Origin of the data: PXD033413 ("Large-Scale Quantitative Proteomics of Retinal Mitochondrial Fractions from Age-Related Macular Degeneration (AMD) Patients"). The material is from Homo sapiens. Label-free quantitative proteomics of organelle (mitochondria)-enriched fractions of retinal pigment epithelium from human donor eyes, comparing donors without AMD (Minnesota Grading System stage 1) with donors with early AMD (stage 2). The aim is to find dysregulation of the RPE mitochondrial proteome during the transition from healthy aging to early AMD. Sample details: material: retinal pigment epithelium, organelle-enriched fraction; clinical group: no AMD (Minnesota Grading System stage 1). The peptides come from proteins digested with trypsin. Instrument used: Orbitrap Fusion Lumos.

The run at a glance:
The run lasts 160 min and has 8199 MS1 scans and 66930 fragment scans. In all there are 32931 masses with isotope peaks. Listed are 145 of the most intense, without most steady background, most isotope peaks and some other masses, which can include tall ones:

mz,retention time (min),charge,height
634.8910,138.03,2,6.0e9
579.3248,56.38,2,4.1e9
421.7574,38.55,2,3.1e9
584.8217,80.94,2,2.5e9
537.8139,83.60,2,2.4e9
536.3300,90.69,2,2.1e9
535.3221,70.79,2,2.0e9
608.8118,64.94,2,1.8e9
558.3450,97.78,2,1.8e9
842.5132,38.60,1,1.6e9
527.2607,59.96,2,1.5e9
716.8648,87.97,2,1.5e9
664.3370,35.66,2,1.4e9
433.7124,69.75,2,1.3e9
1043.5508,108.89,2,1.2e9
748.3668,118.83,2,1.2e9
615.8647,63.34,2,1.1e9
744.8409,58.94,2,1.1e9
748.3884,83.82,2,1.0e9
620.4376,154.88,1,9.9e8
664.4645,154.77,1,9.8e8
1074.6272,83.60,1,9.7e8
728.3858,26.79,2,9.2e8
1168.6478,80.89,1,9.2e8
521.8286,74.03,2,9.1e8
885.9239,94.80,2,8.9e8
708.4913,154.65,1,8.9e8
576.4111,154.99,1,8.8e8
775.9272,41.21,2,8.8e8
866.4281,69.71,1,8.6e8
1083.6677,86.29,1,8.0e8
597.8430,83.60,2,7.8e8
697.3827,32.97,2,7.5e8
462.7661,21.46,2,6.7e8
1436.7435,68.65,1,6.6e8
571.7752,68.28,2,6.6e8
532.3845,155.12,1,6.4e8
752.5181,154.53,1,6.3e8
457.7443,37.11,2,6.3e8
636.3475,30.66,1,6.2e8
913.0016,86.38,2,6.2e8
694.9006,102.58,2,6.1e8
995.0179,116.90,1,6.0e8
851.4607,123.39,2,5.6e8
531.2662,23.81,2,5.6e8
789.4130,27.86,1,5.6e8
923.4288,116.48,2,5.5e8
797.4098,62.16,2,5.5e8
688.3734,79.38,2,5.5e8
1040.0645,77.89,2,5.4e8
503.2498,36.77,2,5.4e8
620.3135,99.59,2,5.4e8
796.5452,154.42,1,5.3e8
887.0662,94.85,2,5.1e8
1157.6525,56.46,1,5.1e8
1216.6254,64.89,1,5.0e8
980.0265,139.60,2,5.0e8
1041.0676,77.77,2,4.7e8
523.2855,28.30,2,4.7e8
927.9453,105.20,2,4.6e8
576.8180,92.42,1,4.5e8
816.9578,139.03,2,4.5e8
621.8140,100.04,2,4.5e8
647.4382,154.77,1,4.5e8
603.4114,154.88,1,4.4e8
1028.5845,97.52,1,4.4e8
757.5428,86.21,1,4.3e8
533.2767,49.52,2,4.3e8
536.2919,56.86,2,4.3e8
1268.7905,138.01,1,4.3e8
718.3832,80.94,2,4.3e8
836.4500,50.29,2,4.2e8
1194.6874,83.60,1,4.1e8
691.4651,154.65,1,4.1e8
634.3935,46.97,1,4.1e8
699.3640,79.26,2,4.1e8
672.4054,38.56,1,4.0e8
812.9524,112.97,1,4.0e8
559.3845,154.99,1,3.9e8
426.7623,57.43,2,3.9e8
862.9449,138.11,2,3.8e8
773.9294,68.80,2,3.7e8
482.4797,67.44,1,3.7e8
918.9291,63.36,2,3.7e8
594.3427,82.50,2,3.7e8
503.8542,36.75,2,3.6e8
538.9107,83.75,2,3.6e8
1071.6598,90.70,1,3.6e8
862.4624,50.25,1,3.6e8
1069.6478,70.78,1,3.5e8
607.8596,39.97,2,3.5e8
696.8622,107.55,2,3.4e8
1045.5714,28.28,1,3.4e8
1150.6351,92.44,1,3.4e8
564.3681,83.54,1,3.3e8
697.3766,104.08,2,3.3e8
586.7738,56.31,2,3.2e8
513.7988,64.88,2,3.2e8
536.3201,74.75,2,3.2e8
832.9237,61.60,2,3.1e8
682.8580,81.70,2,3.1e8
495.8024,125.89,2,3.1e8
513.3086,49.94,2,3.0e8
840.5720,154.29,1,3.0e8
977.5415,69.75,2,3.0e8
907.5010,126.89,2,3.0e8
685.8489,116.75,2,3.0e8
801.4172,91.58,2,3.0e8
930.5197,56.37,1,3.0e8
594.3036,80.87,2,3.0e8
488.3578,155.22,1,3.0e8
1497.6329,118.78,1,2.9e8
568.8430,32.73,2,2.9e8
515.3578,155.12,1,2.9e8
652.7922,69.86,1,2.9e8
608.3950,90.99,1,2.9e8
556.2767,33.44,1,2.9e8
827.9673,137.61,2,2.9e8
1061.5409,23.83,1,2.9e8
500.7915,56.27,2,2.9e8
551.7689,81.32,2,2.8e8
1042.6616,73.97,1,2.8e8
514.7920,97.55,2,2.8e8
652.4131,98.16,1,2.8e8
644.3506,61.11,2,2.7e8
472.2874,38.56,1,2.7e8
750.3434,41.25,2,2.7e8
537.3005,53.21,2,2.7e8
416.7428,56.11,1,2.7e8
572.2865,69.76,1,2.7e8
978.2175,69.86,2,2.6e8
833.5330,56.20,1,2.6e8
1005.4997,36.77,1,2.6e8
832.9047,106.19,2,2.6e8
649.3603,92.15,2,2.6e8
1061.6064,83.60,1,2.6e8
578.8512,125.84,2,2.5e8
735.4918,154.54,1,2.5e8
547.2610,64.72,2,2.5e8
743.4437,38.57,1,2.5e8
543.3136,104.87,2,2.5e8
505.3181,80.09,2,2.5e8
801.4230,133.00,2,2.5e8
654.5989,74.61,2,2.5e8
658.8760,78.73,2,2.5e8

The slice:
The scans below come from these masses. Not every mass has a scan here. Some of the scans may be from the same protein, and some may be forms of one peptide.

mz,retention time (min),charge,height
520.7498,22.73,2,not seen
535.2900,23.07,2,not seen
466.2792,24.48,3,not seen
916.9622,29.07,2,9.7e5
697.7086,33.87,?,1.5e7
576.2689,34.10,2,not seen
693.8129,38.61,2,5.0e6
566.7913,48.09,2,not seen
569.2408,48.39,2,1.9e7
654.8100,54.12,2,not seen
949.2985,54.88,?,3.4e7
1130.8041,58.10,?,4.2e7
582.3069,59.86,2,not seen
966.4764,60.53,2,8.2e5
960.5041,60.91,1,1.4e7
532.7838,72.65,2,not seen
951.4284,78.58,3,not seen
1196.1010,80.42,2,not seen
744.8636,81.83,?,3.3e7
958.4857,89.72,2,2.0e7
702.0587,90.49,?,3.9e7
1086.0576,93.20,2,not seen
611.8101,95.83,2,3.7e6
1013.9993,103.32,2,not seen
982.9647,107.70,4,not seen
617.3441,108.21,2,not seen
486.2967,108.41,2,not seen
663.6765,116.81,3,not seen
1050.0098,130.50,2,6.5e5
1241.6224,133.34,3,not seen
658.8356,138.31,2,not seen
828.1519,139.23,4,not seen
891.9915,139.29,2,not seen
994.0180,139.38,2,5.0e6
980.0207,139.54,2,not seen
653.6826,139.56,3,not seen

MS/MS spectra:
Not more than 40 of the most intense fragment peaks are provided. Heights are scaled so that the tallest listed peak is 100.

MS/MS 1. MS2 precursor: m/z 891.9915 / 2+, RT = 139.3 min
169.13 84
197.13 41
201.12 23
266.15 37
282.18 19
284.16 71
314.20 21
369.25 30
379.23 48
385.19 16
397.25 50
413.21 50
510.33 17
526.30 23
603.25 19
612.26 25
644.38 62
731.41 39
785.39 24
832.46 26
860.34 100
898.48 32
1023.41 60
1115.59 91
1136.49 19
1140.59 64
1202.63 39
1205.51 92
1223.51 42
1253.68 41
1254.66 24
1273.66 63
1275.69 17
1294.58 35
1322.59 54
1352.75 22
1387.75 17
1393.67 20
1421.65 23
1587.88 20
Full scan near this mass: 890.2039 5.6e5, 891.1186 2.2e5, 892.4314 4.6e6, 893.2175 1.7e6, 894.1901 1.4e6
Peak assignments:
| m/z | ion |
|---|---|
| 169.13 | a2 |
| 197.13 | b2 |
| 201.12 | internal-SL |
| 266.15 | b3-H2O |
| 284.16 | b3 |
| 369.25 | a4 |
| 379.23 | b4-H2O |
| 385.19 | internal-PWT |
| 397.25 | b4 |
| 510.33 | b5 |
| 644.38 | y5 |
| 731.41 | y6 |
| 832.46 | y7 |
| 1115.59 | y9 |
| 1202.63 | y10 |
| 1273.66 | y11 |
ID: PVSLLASPWTSPTWLK
Confidence: firm
Alternatives: none

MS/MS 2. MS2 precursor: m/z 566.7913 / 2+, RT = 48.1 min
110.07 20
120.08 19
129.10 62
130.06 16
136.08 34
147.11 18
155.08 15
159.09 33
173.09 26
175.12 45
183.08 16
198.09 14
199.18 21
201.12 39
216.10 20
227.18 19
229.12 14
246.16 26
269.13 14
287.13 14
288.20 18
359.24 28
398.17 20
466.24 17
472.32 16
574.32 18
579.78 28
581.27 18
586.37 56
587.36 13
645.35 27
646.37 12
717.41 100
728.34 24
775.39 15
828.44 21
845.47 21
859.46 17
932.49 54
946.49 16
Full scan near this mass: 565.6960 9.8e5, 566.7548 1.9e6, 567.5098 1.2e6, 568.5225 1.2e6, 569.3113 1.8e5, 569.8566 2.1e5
Peak assignments:
| m/z | ion |
|---|---|
| 173.09 | a2 |
| 175.12 | y1 |
| 183.08 | b2-H2O |
| 198.09 | internal-SQ-H2O |
| 199.18 | internal-LL-CO |
| 216.10 | internal-SQ |
| 227.18 | internal-LL |
| 246.16 | y2 |
| 269.13 | internal-ASQ-H2O |
| 287.13 | internal-ASQ |
| 359.24 | y3 |
| 398.17 | b4-H2O |
| 472.32 | y4 |
| 586.37 | y5 |
| 717.41 | y6 |
| 828.44 | y7-NH3 |
| 845.47 | y7 |
| 932.49 | y8 |
ID: EASQMNLLAR
Confidence: firm
Alternatives: none

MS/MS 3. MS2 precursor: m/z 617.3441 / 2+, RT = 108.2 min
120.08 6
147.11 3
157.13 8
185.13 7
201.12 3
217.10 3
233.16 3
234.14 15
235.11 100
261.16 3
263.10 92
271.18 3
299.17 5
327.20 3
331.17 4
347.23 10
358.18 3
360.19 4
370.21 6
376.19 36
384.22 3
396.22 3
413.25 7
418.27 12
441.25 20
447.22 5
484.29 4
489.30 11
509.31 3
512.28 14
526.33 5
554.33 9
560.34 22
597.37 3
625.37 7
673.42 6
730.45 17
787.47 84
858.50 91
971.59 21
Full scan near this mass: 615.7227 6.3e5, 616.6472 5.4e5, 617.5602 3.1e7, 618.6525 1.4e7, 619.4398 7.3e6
Peak assignments:
| m/z | ion |
|---|---|
| 120.08 | F immonium |
| 147.11 | y1 |
| 157.13 | internal-LA-CO |
| 185.13 | internal-LA |
| 201.12 | internal-IS |
| 233.16 | internal-FL-CO |
| 234.14 | y2 |
| 235.11 | a2 |
| 261.16 | internal-FL |
| 263.10 | b2 |
| 299.17 | internal-LAGG |
| 327.20 | internal-IAAA |
| 347.23 | y3 |
| 358.18 | b3-H2O |
| 376.19 | b3 |
| 418.27 | y4 |
| 447.22 | b4 |
| 489.30 | y5 |
| 560.34 | y6 |
| 673.42 | y7 |
| 730.45 | y8 |
| 787.47 | y9 |
| 858.50 | y10 |
| 971.59 | y11 |
ID: DFLAGGIAAAISK
Confidence: firm
Alternatives: none

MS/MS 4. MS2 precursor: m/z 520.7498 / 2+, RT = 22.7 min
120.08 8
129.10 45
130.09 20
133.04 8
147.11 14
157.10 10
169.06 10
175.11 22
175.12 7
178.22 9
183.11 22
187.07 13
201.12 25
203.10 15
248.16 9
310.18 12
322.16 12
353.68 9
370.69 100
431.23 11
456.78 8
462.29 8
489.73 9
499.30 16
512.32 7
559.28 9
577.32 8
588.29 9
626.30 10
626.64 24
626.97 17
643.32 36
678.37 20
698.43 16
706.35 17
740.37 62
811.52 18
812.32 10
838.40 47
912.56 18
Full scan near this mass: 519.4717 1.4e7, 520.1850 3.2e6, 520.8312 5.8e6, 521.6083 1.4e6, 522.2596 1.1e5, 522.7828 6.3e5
Peak assignments:
| m/z | ion |
|---|---|
| 129.10 | y1-H2O |
| 130.09 | y1-NH3 |
| 133.04 | C(cam) immonium |
| 147.11 | y1 |
| 175.11 | a2 |
| 203.10 | b2 |
| 248.16 | y2 |
| 462.29 | y4 |
| 577.32 | y5 |
| 678.37 | y6 |
| 838.40 | y7 |
ID: TTC(cam)TDTLTK
Confidence: firm
Alternatives: none
Probable second peptide in the scan: KTLAKPNIR/2 at m/z 520.83, with y1 175.12, y4 499.30, y6 698.43, y7 811.52, y8 912.56

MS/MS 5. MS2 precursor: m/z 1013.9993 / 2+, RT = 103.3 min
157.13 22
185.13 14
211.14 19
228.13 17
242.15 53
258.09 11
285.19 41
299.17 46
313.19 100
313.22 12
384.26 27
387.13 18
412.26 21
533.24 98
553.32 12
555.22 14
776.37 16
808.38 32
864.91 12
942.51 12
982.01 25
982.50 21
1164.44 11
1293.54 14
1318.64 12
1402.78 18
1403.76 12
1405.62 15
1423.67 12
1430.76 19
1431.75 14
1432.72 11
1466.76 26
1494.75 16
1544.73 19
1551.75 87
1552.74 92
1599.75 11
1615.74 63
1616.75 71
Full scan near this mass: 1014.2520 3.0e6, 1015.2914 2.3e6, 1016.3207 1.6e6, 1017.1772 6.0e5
Peak assignments:
| m/z | ion |
|---|---|
| 157.13 | a2 |
| 185.13 | b2 |
| 228.13 | internal-GAV |
| 242.15 | b3 |
| 285.19 | a4 |
| 299.17 | internal-IQG |
| 313.19 | b4 |
| 384.26 | a5 |
| 387.13 | internal-PC(cam)E |
| 412.26 | b5 |
| 533.24 | y4 |
| 776.37 | y13-CH4SO++ |
| 808.38 | y13++ |
| 982.01 | prec-CH4SO++ |
| 1405.62 | y11 |
| 1430.76 | b14-CH4SO |
| 1466.76 | a14 |
| 1494.75 | b14 |
| 1551.75 | y13-CH4SO |
| 1552.74 | y13-CH4SO isotope |
| 1615.74 | y13 |
| 1616.75 | y13 isotope |
ID: AIGAVPLIQGEYM(ox)IPC(cam)EK plus a sodium ion in place of a proton (+21.982 Da), site not determined
Confidence: tentative
Alternatives: none

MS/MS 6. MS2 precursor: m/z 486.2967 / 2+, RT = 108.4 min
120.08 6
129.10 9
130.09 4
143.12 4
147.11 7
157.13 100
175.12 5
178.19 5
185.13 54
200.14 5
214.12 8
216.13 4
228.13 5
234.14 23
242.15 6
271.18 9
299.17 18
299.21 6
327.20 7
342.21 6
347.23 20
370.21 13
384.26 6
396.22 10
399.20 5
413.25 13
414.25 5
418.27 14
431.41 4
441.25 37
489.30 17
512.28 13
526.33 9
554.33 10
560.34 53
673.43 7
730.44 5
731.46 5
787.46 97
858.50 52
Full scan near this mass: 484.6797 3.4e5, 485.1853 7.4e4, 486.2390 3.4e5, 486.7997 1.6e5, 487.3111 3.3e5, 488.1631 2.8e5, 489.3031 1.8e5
Against scan 3, this peptide measures about 262.09 Da lighter. Shared peaks include that scan's y3, y4, y5, y6, y7, y8, y9 and y10. Shifted by that mass: that scan's b4 to 185.13 (b2 here).
Peak assignments:
| m/z | ion |
|---|---|
| 129.10 | y1-H2O |
| 130.09 | y1-NH3 |
| 147.11 | y1 |
| 157.13 | a2 |
| 185.13 | b2 |
| 214.12 | internal-AAA |
| 216.13 | y2-H2O |
| 228.13 | internal-GGI |
| 234.14 | y2 |
| 242.15 | b3 |
| 271.18 | a4 |
| 299.17 | b4 |
| 327.20 | internal-IAAA |
| 347.23 | y3 |
| 418.27 | y4 |
| 489.30 | y5 |
| 526.33 | a7 |
| 554.33 | b7 |
| 560.34 | y6 |
| 673.43 | y7 |
| 730.44 | y8 |
| 787.46 | y9 |
| 858.50 | y10 |
ID: LAGGIAAAISK
Confidence: firm
Alternatives: none

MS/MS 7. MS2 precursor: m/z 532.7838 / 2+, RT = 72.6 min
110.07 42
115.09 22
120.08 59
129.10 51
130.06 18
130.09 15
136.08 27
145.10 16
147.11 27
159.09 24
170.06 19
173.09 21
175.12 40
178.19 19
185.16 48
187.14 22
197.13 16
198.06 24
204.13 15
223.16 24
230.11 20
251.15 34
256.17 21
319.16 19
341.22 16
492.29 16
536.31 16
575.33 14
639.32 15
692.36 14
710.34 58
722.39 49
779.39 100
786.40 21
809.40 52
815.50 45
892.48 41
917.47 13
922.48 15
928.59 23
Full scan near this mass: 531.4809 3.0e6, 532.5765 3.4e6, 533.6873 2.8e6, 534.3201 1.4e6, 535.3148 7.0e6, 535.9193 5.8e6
Peak assignments:
| m/z | ion |
|---|---|
| 115.09 | a2 |
| 129.10 | y1-H2O |
| 130.09 | y1-NH3 |
| 136.08 | Y immonium |
| 147.11 | y1 |
| 204.13 | y2 |
| 256.17 | b3 |
| 319.16 | y3 |
| 710.34 | y6 |
| 809.40 | y7 |
| 922.48 | y8 |
ID: AALVDYLDGK
Confidence: firm
Alternatives: none

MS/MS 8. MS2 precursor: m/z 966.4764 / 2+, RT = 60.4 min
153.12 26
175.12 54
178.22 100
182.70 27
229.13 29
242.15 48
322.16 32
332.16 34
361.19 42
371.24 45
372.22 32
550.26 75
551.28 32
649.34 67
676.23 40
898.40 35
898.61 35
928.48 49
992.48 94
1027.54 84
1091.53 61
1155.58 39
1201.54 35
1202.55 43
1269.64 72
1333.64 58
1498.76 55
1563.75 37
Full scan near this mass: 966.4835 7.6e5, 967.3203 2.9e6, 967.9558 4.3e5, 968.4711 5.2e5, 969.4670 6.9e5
Peak assignments:
| m/z | ion |
|---|---|
| 175.12 | y1 |
| 242.15 | b2 |
| 322.16 | y2 |
| 371.24 | y3-CH4SO |
| 550.26 | y4 |
| 649.34 | y5 |
| 928.48 | y8-CH4SO |
| 992.48 | y8 |
| 1027.54 | y9-CH4SO |
| 1091.53 | y9 |
| 1202.55 | y10-NH3 |
| 1269.64 | y11-CH4SO |
| 1333.64 | y11 |
ID: LQQTQNQVDEVVDIM(ox)R
Confidence: firm
Alternatives: none

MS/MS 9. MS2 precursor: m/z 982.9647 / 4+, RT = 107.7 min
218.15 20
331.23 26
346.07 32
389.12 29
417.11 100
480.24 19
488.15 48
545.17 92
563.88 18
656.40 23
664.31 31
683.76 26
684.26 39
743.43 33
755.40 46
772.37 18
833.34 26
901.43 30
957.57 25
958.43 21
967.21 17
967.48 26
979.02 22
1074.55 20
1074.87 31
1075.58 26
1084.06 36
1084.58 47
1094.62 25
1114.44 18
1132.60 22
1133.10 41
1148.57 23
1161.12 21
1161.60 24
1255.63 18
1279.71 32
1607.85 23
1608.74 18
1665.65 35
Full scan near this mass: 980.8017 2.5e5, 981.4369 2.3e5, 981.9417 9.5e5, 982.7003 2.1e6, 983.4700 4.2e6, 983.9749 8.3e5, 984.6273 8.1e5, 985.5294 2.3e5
Peak assignments:
| m/z | ion |
|---|---|
| 218.15 | y2 |
| 331.23 | y3 |
| 346.07 | b3 |
| 389.12 | a4 |
| 417.11 | b4 |
| 488.15 | b5 |
| 545.17 | b6 |
| 656.40 | y6 |
| 683.76 | b13++ |
| 684.26 | b13++ isotope |
| 743.43 | y7 |
| 755.40 | y21+++ |
| 833.34 | b16++ |
| 957.57 | y9 |
| 979.02 | y18++ |
| 1074.55 | y30+++ |
| 1075.58 | y20-NH3++ |
| 1084.06 | y20++ |
| 1094.62 | y10 |
| 1114.44 | b11 |
| 1132.60 | y21++ |
| 1133.10 | y21++ isotope |
| 1161.12 | y22++ |
| 1279.71 | y12 |
| 1607.85 | y15 |
| 1665.65 | b16 |
ID: C(pyrocam)SDAAGYPHATHDLEGPPLDAYSIQGQHTISPLDLAK
Confidence: fair
Alternatives: none

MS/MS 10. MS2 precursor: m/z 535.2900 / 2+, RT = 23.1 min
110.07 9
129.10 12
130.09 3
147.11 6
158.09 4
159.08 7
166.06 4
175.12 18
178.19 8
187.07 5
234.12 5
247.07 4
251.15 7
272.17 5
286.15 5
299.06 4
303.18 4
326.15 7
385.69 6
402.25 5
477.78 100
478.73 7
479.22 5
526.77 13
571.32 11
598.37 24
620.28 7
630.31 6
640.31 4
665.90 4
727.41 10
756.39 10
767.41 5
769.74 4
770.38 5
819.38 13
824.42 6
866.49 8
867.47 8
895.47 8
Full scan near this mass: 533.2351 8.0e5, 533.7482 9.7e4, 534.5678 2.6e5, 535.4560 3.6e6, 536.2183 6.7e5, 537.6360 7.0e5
Peak assignments:
| m/z | ion |
|---|---|
| 158.09 | y1-NH3 |
| 159.08 | a2 |
| 175.12 | y1 |
| 187.07 | b2 |
| 286.15 | y3-NH3 |
| 303.18 | y3 |
| 326.15 | b3-NH3 |
| 402.25 | y4 |
| 477.78 | y9++ |
| 526.77 | prec-NH3++ |
| 598.37 | y6 |
| 727.41 | y7 |
| 767.41 | b7 |
| 824.42 | b8 |
| 866.49 | y8-NH3 |
| 867.47 | a9 |
| 895.47 | b9 |
ID: DAREPVVGAR
Confidence: firm
Alternatives: none

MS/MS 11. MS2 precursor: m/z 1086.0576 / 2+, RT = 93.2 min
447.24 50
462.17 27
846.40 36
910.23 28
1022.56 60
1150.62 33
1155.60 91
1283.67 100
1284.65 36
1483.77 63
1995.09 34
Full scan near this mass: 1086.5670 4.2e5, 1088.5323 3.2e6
Peak assignments:
| m/z | ion |
|---|---|
| 447.24 | y5 |
| 846.40 | y9 |
| 1155.60 | y12 |
| 1283.67 | y14 |
| 1483.77 | y16 |
ID: IM(ox)DQAITVGAPVIGLNDSGGAR
Confidence: tentative
Alternatives: none

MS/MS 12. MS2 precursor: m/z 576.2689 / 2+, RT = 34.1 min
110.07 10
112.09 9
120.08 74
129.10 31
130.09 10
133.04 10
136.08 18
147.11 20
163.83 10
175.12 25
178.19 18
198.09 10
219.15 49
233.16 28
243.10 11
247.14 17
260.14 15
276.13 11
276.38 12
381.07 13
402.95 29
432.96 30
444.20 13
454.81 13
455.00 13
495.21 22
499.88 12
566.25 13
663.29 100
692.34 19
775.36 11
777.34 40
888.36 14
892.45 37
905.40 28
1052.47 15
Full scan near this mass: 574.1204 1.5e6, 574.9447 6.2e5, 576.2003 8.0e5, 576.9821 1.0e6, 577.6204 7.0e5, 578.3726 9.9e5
Peak assignments:
| m/z | ion |
|---|---|
| 120.08 | F immonium |
| 129.10 | y1-H2O |
| 130.09 | y1-NH3 |
| 133.04 | C(cam) immonium |
| 147.11 | y1 |
| 219.15 | a2 |
| 247.14 | b2 |
| 495.21 | y4 |
| 566.25 | y5 |
| 663.29 | y6 |
| 777.34 | y7 |
| 888.36 | y8-NH3 |
| 905.40 | y8 |
| 1052.47 | y9 |
ID: VFQNPAGC(cam)MK
Confidence: firm
Alternatives: none

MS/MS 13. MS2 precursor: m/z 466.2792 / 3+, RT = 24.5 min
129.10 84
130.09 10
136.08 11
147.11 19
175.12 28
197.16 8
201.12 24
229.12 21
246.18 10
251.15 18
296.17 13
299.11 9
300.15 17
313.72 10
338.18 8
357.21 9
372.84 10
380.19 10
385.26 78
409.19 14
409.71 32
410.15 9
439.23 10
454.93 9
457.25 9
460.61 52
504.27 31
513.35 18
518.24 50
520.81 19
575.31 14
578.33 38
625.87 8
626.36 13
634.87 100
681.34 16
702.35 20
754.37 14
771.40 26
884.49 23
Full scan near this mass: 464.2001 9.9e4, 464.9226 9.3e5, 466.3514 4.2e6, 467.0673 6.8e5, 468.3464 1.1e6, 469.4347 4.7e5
Peak assignments:
| m/z | ion |
|---|---|
| 175.12 | y1 |
| 201.12 | internal-LD-CO |
| 229.12 | internal-LD |
| 313.72 | y5++ |
| 357.21 | b3 |
| 385.26 | y3 |
| 460.61 | prec-NH3+++ |
| 513.35 | y4 |
| 520.81 | y8++ |
| 578.33 | y9++ |
| 625.87 | y10-H2O++ |
| 626.36 | y10-NH3++ |
| 634.87 | y10++ |
| 754.37 | b6-NH3 |
| 771.40 | b6 |
| 884.49 | b7 |
ID: KLDREEIKPIR
Confidence: firm
Alternatives: none

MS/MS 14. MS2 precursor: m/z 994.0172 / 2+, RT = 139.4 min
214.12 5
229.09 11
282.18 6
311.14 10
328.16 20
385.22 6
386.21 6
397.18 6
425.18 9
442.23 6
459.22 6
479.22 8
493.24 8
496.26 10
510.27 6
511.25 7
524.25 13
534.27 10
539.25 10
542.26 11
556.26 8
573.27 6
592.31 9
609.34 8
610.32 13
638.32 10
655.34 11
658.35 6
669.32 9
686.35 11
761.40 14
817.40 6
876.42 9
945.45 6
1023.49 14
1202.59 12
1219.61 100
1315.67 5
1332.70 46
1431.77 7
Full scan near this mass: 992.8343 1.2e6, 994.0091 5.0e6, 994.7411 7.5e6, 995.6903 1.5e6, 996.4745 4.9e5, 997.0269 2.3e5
Peak assignments:
| m/z | ion |
|---|---|
| 214.12 | internal-VN |
| 229.09 | internal-NN |
| 328.16 | internal-VNN |
| 385.22 | y3-H2O |
| 386.21 | y3-NH3 |
| 442.23 | b4 |
| 459.22 | internal-PVFD |
| 534.27 | y4 |
| 539.25 | b5-NH3 |
| 638.32 | b6-NH3 |
| 655.34 | b6 |
| 686.35 | internal-PVFDNL |
| 761.40 | y6 |
| 876.42 | y7 |
| 1023.49 | y8 |
| 1202.59 | y10-NH3 |
| 1219.61 | y10 |
| 1315.67 | y11-NH3 |
| 1332.70 | y11 |
| 1431.77 | y12 |
ID: IS(fo)VNNVLPVFDNLMQQK
Confidence: tentative
Alternatives: (fo)-ISVNNVLPVFDNLMQQK - speculative
Positional isomers that this scan does not fully resolve.

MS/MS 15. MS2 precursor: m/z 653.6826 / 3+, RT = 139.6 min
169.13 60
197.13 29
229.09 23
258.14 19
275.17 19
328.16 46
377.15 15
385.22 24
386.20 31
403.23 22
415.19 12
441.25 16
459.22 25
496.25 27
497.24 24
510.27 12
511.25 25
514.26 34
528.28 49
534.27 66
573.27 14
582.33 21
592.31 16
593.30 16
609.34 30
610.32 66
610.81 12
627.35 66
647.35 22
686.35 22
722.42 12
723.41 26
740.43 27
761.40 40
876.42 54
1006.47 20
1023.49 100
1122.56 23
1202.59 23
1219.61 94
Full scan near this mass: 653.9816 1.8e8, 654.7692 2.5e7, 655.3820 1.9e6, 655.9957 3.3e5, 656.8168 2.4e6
Peak assignments:
| m/z | ion |
|---|---|
| 169.13 | internal-PV-CO |
| 197.13 | internal-PV |
| 229.09 | internal-NN |
| 258.14 | y2-NH3 |
| 275.17 | y2 |
| 328.16 | internal-VNN |
| 377.15 | internal-FDN |
| 385.22 | y3-H2O |
| 386.20 | y3-NH3 |
| 403.23 | y3 |
| 415.19 | internal-SVNN |
| 441.25 | internal-NNVL |
| 459.22 | internal-PVFD |
| 510.27 | b5-H2O |
| 511.25 | b5-NH3 |
| 528.28 | b5 |
| 534.27 | y4 |
| 573.27 | internal-PVFDN |
| 609.34 | b6-H2O |
| 627.35 | b6 |
| 647.35 | y5 |
| 686.35 | internal-PVFDNL |
| 722.42 | b7-H2O |
| 723.41 | b7-NH3 |
| 740.43 | b7 |
| 761.40 | y6 |
| 876.42 | y7 |
| 1006.47 | y8-NH3 |
| 1023.49 | y8 |
| 1122.56 | y9 |
| 1202.59 | y10-NH3 |
| 1219.61 | y10 |
ID: ISVNNVLPVFDNLMQQK
Confidence: firm
Alternatives: none

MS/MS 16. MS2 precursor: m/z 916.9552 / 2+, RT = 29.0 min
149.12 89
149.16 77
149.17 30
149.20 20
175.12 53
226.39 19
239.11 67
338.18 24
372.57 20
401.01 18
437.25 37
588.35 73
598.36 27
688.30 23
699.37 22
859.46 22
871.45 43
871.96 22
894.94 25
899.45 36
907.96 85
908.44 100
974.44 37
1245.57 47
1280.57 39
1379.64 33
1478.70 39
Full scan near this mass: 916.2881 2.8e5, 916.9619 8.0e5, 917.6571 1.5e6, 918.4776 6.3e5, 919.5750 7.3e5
Peak assignments:
| m/z | ion |
|---|---|
| 175.12 | y1 |
| 239.11 | b2 |
| 338.18 | b3 |
| 437.25 | b4 |
| 588.35 | y5 |
| 859.46 | y7 |
| 907.96 | prec-H2O++ |
| 908.44 | prec-NH3++ |
| 974.44 | b8 |
| 1245.57 | b10 |
| 1280.57 | y10-NH3 |
| 1379.64 | y11-NH3 |
| 1478.70 | y12-NH3 |
ID: HTVVVYC(cam)DRDTQLAR
Confidence: good
Alternatives: none

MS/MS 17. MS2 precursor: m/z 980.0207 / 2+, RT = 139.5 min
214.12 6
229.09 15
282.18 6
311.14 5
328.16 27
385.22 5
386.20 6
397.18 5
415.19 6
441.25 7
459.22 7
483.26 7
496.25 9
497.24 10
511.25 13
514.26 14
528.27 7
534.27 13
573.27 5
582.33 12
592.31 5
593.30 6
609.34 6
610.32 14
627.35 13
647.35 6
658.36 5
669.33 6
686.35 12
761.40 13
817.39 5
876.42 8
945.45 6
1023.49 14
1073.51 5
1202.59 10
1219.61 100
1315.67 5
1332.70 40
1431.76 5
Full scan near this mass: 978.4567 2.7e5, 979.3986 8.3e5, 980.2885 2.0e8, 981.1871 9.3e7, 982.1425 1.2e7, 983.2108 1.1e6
Same neutral mass as scan 15, in a different charge state and at about the same time. Shared peaks include that scan's b5, b6, y4, y5, y6, y7, y8 and y10.
Peak assignments:
| m/z | ion |
|---|---|
| 214.12 | internal-VN |
| 229.09 | internal-NN |
| 282.18 | b3-H2O |
| 328.16 | internal-VNN |
| 385.22 | y3-H2O |
| 386.20 | y3-NH3 |
| 415.19 | internal-SVNN |
| 441.25 | internal-NNVL |
| 459.22 | internal-PVFD |
| 511.25 | b5-NH3 |
| 528.27 | b5 |
| 534.27 | y4 |
| 573.27 | internal-PVFDN |
| 609.34 | b6-H2O |
| 627.35 | b6 |
| 647.35 | y5 |
| 686.35 | internal-PVFDNL |
| 761.40 | y6 |
| 876.42 | y7 |
| 1023.49 | y8 |
| 1202.59 | y10-NH3 |
| 1219.61 | y10 |
| 1315.67 | y11-NH3 |
| 1332.70 | y11 |
| 1431.76 | y12 |
ID: ISVNNVLPVFDNLMQQK
Confidence: firm
Alternatives: none

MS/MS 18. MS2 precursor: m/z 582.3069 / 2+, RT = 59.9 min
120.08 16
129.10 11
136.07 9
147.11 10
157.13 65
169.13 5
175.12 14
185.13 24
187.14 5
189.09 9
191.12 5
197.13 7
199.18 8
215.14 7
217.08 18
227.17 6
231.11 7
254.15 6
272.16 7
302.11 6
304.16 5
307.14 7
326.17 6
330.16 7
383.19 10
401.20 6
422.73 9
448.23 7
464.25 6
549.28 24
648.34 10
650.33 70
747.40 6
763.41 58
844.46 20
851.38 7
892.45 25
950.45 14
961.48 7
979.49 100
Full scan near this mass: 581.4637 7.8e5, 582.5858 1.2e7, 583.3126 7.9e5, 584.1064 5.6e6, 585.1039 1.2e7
Peak assignments:
| m/z | ion |
|---|---|
| 157.13 | a2 |
| 175.12 | y1 |
| 185.13 | b2 |
| 187.14 | internal-LT-CO |
| 189.09 | internal-SE-CO |
| 197.13 | internal-LT-H2O |
| 215.14 | internal-LT |
| 217.08 | internal-SE |
| 254.15 | b3-H2O |
| 272.16 | b3 |
| 330.16 | internal-LSE |
| 383.19 | b4-H2O |
| 401.20 | b4 |
| 448.23 | y3 |
| 549.28 | y4 |
| 650.33 | y5 |
| 763.41 | y6 |
| 892.45 | y7 |
| 961.48 | y8-H2O |
| 979.49 | y8 |
ID: ALSELTTC(cam)LR
Confidence: firm
Alternatives: none

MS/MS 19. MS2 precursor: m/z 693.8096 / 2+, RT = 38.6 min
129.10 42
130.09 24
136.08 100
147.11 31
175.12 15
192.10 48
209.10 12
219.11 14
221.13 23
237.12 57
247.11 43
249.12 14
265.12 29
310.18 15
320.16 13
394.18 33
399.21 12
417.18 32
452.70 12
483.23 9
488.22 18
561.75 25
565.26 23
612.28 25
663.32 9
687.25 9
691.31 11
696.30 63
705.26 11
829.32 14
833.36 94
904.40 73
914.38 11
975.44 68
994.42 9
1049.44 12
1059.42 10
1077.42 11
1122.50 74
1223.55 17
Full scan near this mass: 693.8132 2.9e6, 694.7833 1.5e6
Peak assignments:
| m/z | ion |
|---|---|
| 129.10 | y1-H2O |
| 130.09 | y1-NH3 |
| 136.08 | Y immonium |
| 147.11 | y1 |
| 209.10 | internal-AH |
| 219.11 | internal-FA |
| 221.13 | internal-TF-CO |
| 237.12 | a2 |
| 247.11 | b2-H2O |
| 249.12 | internal-TF |
| 265.12 | b2 |
| 310.18 | y2 |
| 320.16 | internal-TFA |
| 394.18 | b3-H2O |
| 417.18 | y7++ |
| 452.70 | y8++ |
| 483.23 | b4 |
| 488.22 | y9++ |
| 561.75 | y10++ |
| 565.26 | y5 |
| 612.28 | y11++ |
| 696.30 | y6 |
| 833.36 | y7 |
| 904.40 | y8 |
| 975.44 | y9 |
| 994.42 | b9 |
| 1059.42 | b10-H2O |
| 1122.50 | y10 |
| 1223.55 | y11 |
ID: YTFAAHMDGT(-h2o)YK
Confidence: tentative
Alternatives: YTFAAHMD(-h2o)GTYK - speculative
Positional isomers that this scan does not fully resolve.

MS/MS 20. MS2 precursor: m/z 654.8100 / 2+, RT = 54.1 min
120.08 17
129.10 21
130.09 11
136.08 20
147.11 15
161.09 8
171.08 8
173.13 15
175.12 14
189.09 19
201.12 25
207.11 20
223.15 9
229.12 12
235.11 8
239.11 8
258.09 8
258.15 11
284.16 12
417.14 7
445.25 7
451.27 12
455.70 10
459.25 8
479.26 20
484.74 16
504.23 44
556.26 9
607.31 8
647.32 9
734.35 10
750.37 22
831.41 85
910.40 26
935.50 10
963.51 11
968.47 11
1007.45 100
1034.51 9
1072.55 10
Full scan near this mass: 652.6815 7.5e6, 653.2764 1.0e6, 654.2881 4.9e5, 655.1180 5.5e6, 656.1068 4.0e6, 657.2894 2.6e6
Peak assignments:
| m/z | ion |
|---|---|
| 120.08 | F immonium |
| 136.08 | Y immonium |
| 161.09 | a2 |
| 171.08 | b2-H2O |
| 173.13 | internal-SL-CO |
| 175.12 | y1 |
| 189.09 | b2 |
| 201.12 | internal-SL |
| 258.09 | internal-PC(cam) |
| 284.16 | b3-H2O |
| 455.70 | y6++ |
| 459.25 | y3 |
| 504.23 | y7++ |
| 750.37 | y5 |
| 910.40 | y6 |
| 1007.45 | y7 |
ID: TSLPC(cam)YQHFR
Confidence: firm
Alternatives: none

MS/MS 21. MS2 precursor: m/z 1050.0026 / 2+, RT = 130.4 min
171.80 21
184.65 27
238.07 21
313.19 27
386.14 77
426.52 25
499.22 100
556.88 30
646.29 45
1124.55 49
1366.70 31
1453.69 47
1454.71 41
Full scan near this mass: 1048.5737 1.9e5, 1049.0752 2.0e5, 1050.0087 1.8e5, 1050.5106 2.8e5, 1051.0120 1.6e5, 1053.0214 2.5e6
Peak assignments:
| m/z | ion |
|---|---|
| 386.14 | b3 |
| 499.22 | b4 |
| 646.29 | b5 |
| 1124.55 | y9 |
| 1366.70 | y11 |
| 1453.69 | y12 |
ID: C(pyrocam)LELFSELAEDKENYKK
Confidence: tentative
Alternatives: none

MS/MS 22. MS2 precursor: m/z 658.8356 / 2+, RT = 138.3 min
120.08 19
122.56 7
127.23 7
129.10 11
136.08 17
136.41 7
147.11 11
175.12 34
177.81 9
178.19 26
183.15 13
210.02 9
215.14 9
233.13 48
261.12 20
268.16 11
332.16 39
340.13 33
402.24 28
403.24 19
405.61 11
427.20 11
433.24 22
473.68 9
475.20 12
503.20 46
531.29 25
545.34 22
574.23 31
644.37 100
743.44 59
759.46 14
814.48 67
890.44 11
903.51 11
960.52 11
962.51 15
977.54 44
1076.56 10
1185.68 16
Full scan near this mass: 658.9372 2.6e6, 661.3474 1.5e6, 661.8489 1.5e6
Peak assignments:
| m/z | ion |
|---|---|
| 136.08 | Y immonium |
| 175.12 | y1 |
| 233.13 | internal-PY-CO |
| 261.12 | internal-PY |
| 332.16 | internal-PYA |
| 340.13 | b3 |
| 402.24 | y4 |
| 475.20 | a4 |
| 503.20 | b4 |
| 531.29 | y5 |
| 574.23 | b5 |
| 644.37 | y6 |
| 743.44 | y7 |
| 814.48 | y8 |
| 960.52 | y9-NH3 |
| 977.54 | y9 |
ID: C(pyrocam)VPYAVIEGAVR
Confidence: fair
Alternatives: none

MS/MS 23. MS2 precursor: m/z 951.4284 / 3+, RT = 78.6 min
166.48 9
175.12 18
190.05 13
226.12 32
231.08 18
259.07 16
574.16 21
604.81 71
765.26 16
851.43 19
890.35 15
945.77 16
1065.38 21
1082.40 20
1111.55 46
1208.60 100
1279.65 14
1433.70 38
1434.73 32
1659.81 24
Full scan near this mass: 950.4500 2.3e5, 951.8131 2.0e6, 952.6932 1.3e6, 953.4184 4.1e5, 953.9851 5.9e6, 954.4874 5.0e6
Peak assignments:
| m/z | ion |
|---|---|
| 175.12 | y1 |
| 226.12 | internal-PQ |
| 231.08 | a2 |
| 259.07 | b2 |
| 604.81 | y11++ |
| 765.26 | b6 |
| 851.43 | y8 |
| 1065.38 | b8 |
| 1111.55 | y10 |
| 1208.60 | y11 |
| 1433.70 | y13 |
| 1659.81 | y15 |
ID: M(ox)E(-h2o)PDMYWNKPEPQPPYTAASAQFR
Confidence: speculative
Alternatives: M(ox)EPD(-h2o)MYWNKPEPQPPYTAASAQFR - speculative
Positional isomers that this scan does not fully resolve.

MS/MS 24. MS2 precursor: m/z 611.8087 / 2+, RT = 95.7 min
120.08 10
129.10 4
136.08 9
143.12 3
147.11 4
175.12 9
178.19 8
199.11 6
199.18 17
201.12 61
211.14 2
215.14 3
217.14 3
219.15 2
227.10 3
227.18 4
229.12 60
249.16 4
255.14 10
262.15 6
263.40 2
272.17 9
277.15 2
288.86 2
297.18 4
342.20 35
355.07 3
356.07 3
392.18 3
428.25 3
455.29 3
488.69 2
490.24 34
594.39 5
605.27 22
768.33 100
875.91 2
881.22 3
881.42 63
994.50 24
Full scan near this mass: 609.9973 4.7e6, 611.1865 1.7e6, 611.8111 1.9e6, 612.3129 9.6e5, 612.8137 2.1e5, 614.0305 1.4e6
Peak assignments:
| m/z | ion |
|---|---|
| 136.08 | Y immonium |
| 175.12 | y1 |
| 199.18 | internal-LL-CO |
| 201.12 | a2 |
| 227.18 | internal-LL |
| 229.12 | b2 |
| 249.16 | internal-IY-CO |
| 255.14 | y2-NH3 |
| 272.17 | y2 |
| 277.15 | internal-IY |
| 342.20 | b3 |
| 392.18 | internal-IYD |
| 455.29 | b4 |
| 490.24 | y4 |
| 605.27 | y5 |
| 768.33 | y6 |
| 881.42 | y7 |
| 994.50 | y8 |
ID: DLLIYDSMPR
Confidence: firm
Alternatives: none

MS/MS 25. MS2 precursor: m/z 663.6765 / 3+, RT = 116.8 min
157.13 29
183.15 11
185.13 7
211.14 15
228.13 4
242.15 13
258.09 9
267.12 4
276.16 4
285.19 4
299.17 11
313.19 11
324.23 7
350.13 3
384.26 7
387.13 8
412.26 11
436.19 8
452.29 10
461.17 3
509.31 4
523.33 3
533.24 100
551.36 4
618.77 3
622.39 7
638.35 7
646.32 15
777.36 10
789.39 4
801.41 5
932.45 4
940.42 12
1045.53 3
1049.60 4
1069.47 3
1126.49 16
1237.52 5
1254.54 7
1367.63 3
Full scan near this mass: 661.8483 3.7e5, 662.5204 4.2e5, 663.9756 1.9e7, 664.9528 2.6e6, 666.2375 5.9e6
Peak assignments:
| m/z | ion |
|---|---|
| 157.13 | a2 |
| 183.15 | internal-PL-CO |
| 185.13 | b2 |
| 211.14 | internal-PL |
| 228.13 | internal-GAV |
| 242.15 | b3 |
| 258.09 | internal-PC(cam) |
| 267.12 | y4++ |
| 276.16 | y2 |
| 285.19 | a4 |
| 299.17 | internal-IQG |
| 313.19 | b4 |
| 324.23 | internal-PLI |
| 350.13 | internal-GEY |
| 384.26 | a5 |
| 387.13 | internal-PC(cam)E |
| 412.26 | b5 |
| 436.19 | y3 |
| 452.29 | internal-PLIQ |
| 509.31 | b6 |
| 533.24 | y4 |
| 618.77 | y10-H2O++ |
| 622.39 | b7 |
| 638.35 | internal-PLIQGE |
| 646.32 | y5 |
| 777.36 | y6 |
| 789.39 | y13++ |
| 940.42 | y7 |
| 1049.60 | b11 |
| 1069.47 | y8 |
| 1126.49 | y9 |
| 1237.52 | y10-NH3 |
| 1254.54 | y10 |
| 1367.63 | y11 |
ID: AIGAVPLIQGEYMIPC(cam)EK
Confidence: firm
Alternatives: none

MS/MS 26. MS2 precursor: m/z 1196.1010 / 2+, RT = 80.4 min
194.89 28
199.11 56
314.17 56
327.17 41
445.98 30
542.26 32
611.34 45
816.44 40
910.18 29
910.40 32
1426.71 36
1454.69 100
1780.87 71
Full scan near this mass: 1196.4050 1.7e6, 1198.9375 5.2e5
Peak assignments:
| m/z | ion |
|---|---|
| 199.11 | y2-H2O |
| 314.17 | y3 |
| 327.17 | internal-PQT |
| 611.34 | y6 |
| 816.44 | b7 |
| 1426.71 | a13 |
| 1454.69 | b13 |
| 1780.87 | b16 |
ID: SAPLYQRPGYYSAPQTPLSPTP
Confidence: tentative
Alternatives: none

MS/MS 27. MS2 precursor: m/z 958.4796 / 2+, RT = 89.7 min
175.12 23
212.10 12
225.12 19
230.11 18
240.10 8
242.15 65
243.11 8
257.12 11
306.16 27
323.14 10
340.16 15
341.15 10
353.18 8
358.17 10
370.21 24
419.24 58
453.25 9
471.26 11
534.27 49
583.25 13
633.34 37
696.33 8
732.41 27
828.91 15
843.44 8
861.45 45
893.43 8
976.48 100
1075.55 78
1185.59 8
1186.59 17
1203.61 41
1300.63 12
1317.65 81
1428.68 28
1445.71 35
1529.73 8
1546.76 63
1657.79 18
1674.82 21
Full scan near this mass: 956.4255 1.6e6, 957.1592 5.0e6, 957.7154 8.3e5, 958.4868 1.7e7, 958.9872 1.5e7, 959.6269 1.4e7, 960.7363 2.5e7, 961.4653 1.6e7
Against scan 8, the neutral mass is about 15.99 Da lighter. Recurring here: scan 8's b2 and y1. Moved by the same mass: that scan's y2 to 306.16, y4 to 534.27, y5 to 633.34, y8 to 976.48, y9 to 1075.55.
Peak assignments:
| m/z | ion |
|---|---|
| 175.12 | y1 |
| 212.10 | internal-QT-H2O |
| 225.12 | b2-NH3 |
| 230.11 | internal-QT |
| 242.15 | b2 |
| 243.11 | internal-QN |
| 257.12 | internal-QQ |
| 306.16 | y2 |
| 340.16 | internal-QQT-H2O |
| 353.18 | b3-NH3 |
| 358.17 | internal-QQT |
| 370.21 | b3 |
| 419.24 | y3 |
| 453.25 | b4-H2O |
| 471.26 | b4 |
| 534.27 | y4 |
| 633.34 | y5 |
| 696.33 | b6-NH3 |
| 732.41 | y6 |
| 828.91 | y14-H2O++ |
| 843.44 | y7-H2O |
| 861.45 | y7 |
| 893.43 | y15-NH3++ |
| 976.48 | y8 |
| 1075.55 | y9 |
| 1185.59 | y10-H2O |
| 1186.59 | y10-NH3 |
| 1203.61 | y10 |
| 1300.63 | y11-NH3 |
| 1317.65 | y11 |
| 1428.68 | y12-NH3 |
| 1445.71 | y12 |
| 1529.73 | y13-NH3 |
| 1546.76 | y13 |
| 1657.79 | y14-NH3 |
| 1674.82 | y14 |
ID: LQQTQNQVDEVVDIMR
Confidence: firm
Alternatives: none

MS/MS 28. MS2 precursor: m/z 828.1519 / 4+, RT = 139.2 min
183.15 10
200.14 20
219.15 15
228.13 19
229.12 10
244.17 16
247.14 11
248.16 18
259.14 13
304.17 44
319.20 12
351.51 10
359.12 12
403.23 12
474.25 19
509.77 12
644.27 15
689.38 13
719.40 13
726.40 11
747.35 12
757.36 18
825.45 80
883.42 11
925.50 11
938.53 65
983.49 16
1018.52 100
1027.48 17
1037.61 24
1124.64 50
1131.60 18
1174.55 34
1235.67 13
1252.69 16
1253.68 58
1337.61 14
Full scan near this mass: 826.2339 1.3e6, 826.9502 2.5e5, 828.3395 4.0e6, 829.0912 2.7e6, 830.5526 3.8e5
Peak assignments:
| m/z | ion |
|---|---|
| 219.15 | a2 |
| 244.17 | y2 |
| 247.14 | b2 |
| 359.12 | internal-DEN |
| 509.77 | y10++ |
| 719.40 | y7 |
| 883.42 | b8 |
| 1018.52 | y10 |
| 1027.48 | b10 |
| 1131.60 | y11 |
| 1174.55 | b11 |
| 1337.61 | b12 |
ID: VFVHGDDLSGFYQEIDENILPSDFGGTLPK
Confidence: good
Alternatives: none

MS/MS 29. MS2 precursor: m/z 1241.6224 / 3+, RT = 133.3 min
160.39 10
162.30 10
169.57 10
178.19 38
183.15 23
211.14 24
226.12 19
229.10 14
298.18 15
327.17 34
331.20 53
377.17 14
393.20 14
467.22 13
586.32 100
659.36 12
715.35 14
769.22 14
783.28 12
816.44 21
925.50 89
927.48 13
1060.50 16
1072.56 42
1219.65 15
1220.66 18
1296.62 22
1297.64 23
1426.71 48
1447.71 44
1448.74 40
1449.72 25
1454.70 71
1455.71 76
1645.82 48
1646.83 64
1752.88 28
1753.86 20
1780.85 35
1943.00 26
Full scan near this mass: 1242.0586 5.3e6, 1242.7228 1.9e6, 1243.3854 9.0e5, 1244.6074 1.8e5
Peak assignments:
| m/z | ion |
|---|---|
| 183.15 | internal-PL-CO |
| 211.14 | internal-PL |
| 226.12 | internal-PQ |
| 229.10 | internal-PM |
| 327.17 | internal-PQT |
| 331.20 | y3 |
| 586.32 | y6 |
| 715.35 | y7 |
| 816.44 | b7 |
| 925.50 | y9 |
| 1072.56 | y10 |
| 1219.65 | y11 |
| 1220.66 | y11 isotope |
| 1296.62 | b11 |
| 1426.71 | a13 |
| 1447.71 | y13 |
| 1454.70 | b13 |
| 1455.71 | b13 isotope |
| 1645.82 | y15 |
| 1646.83 | y15 isotope |
| 1752.88 | a16 |
| 1780.85 | b16 |
| 1943.00 | y18 |
ID: SAPLYQRPGYYSAPQTPLSPTPMFFPLEPSAPSK
Confidence: good
Alternatives: none

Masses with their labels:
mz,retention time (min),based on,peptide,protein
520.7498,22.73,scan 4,TTC(cam)TDTLTK,COLEC12
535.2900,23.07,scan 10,DAREPVVGAR,CHID1
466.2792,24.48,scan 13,KLDREEIKPIR,CPT1A
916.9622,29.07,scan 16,HTVVVYC(cam)DRDTQLAR,DCAKD
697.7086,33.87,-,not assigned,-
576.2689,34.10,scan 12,VFQNPAGC(cam)MK,GGA2
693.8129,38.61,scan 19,YTFAAHMDGT(-h2o)YK (site uncertain),TMED2
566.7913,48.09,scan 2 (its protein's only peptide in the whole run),EASQMNLLAR,SGMS1 (rests on one peptide)
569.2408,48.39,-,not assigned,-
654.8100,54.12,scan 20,TSLPC(cam)YQHFR,MFRP
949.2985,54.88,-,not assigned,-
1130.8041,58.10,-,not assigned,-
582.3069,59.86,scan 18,ALSELTTC(cam)LR,STIM2
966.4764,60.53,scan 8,LQQTQNQVDEVVDIM(ox)R,VAMP3
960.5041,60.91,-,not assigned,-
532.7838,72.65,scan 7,AALVDYLDGK,SKIC3
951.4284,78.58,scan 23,M(ox)E(-h2o)PDMYWNKPEPQPPYTAASAQFR (only a guess),"BEST1, if the peptide is right"
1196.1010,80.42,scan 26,SAPLYQRPGYYSAPQTPLSPTP (uncertain),"BEST1, if the peptide is right"
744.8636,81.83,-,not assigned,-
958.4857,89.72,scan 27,LQQTQNQVDEVVDIMR,VAMP3
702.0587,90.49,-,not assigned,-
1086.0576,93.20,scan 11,IM(ox)DQAITVGAPVIGLNDSGGAR (uncertain),"PCCB, if the peptide is right"
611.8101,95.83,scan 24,DLLIYDSMPR,SNTB1
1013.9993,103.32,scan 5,AIGAVPLIQGEYM(ox)IPC(cam)EK with a sodium ion in place of a proton (+21.982 Da) (unlocalised) (only a guess),"CTSD, if the peptide is right"
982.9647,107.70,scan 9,C(pyrocam)SDAAGYPHATHDLEGPPLDAYSIQGQHTISPLDLAK (uncertain),"PCBP1, if the peptide is right"
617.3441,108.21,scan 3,DFLAGGIAAAISK,SLC25A6
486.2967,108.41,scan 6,LAGGIAAAISK,SLC25A6
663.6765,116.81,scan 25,AIGAVPLIQGEYMIPC(cam)EK,CTSD
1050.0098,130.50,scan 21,C(pyrocam)LELFSELAEDKENYKK (only a guess),"HSP90AB1, if the peptide is right"
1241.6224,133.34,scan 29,SAPLYQRPGYYSAPQTPLSPTPMFFPLEPSAPSK,BEST1
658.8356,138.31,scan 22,C(pyrocam)VPYAVIEGAVR (uncertain),"MUL1, if the peptide is right"
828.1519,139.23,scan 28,VFVHGDDLSGFYQEIDENILPSDFGGTLPK,RLBP1
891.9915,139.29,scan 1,PVSLLASPWTSPTWLK,GBA1
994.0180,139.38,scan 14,IS(fo)VNNVLPVFDNLMQQK (uncertain),"CTSD, if the peptide is right"
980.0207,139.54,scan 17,ISVNNVLPVFDNLMQQK,CTSD
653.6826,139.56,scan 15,ISVNNVLPVFDNLMQQK,CTSD

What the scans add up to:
- Scans 3 and 6: 2 peptides of ADP/ATP translocase 3 (SLC25A6, P12236). These scans cover residues 11-23 of its 298 residues.
- Scans 15, 17 and 25: 2 peptides of Cathepsin D (CTSD, P07339). These scans cover residues 206-222 and 314-331 of its 412 residues. Scans 5 and 14 may belong here too.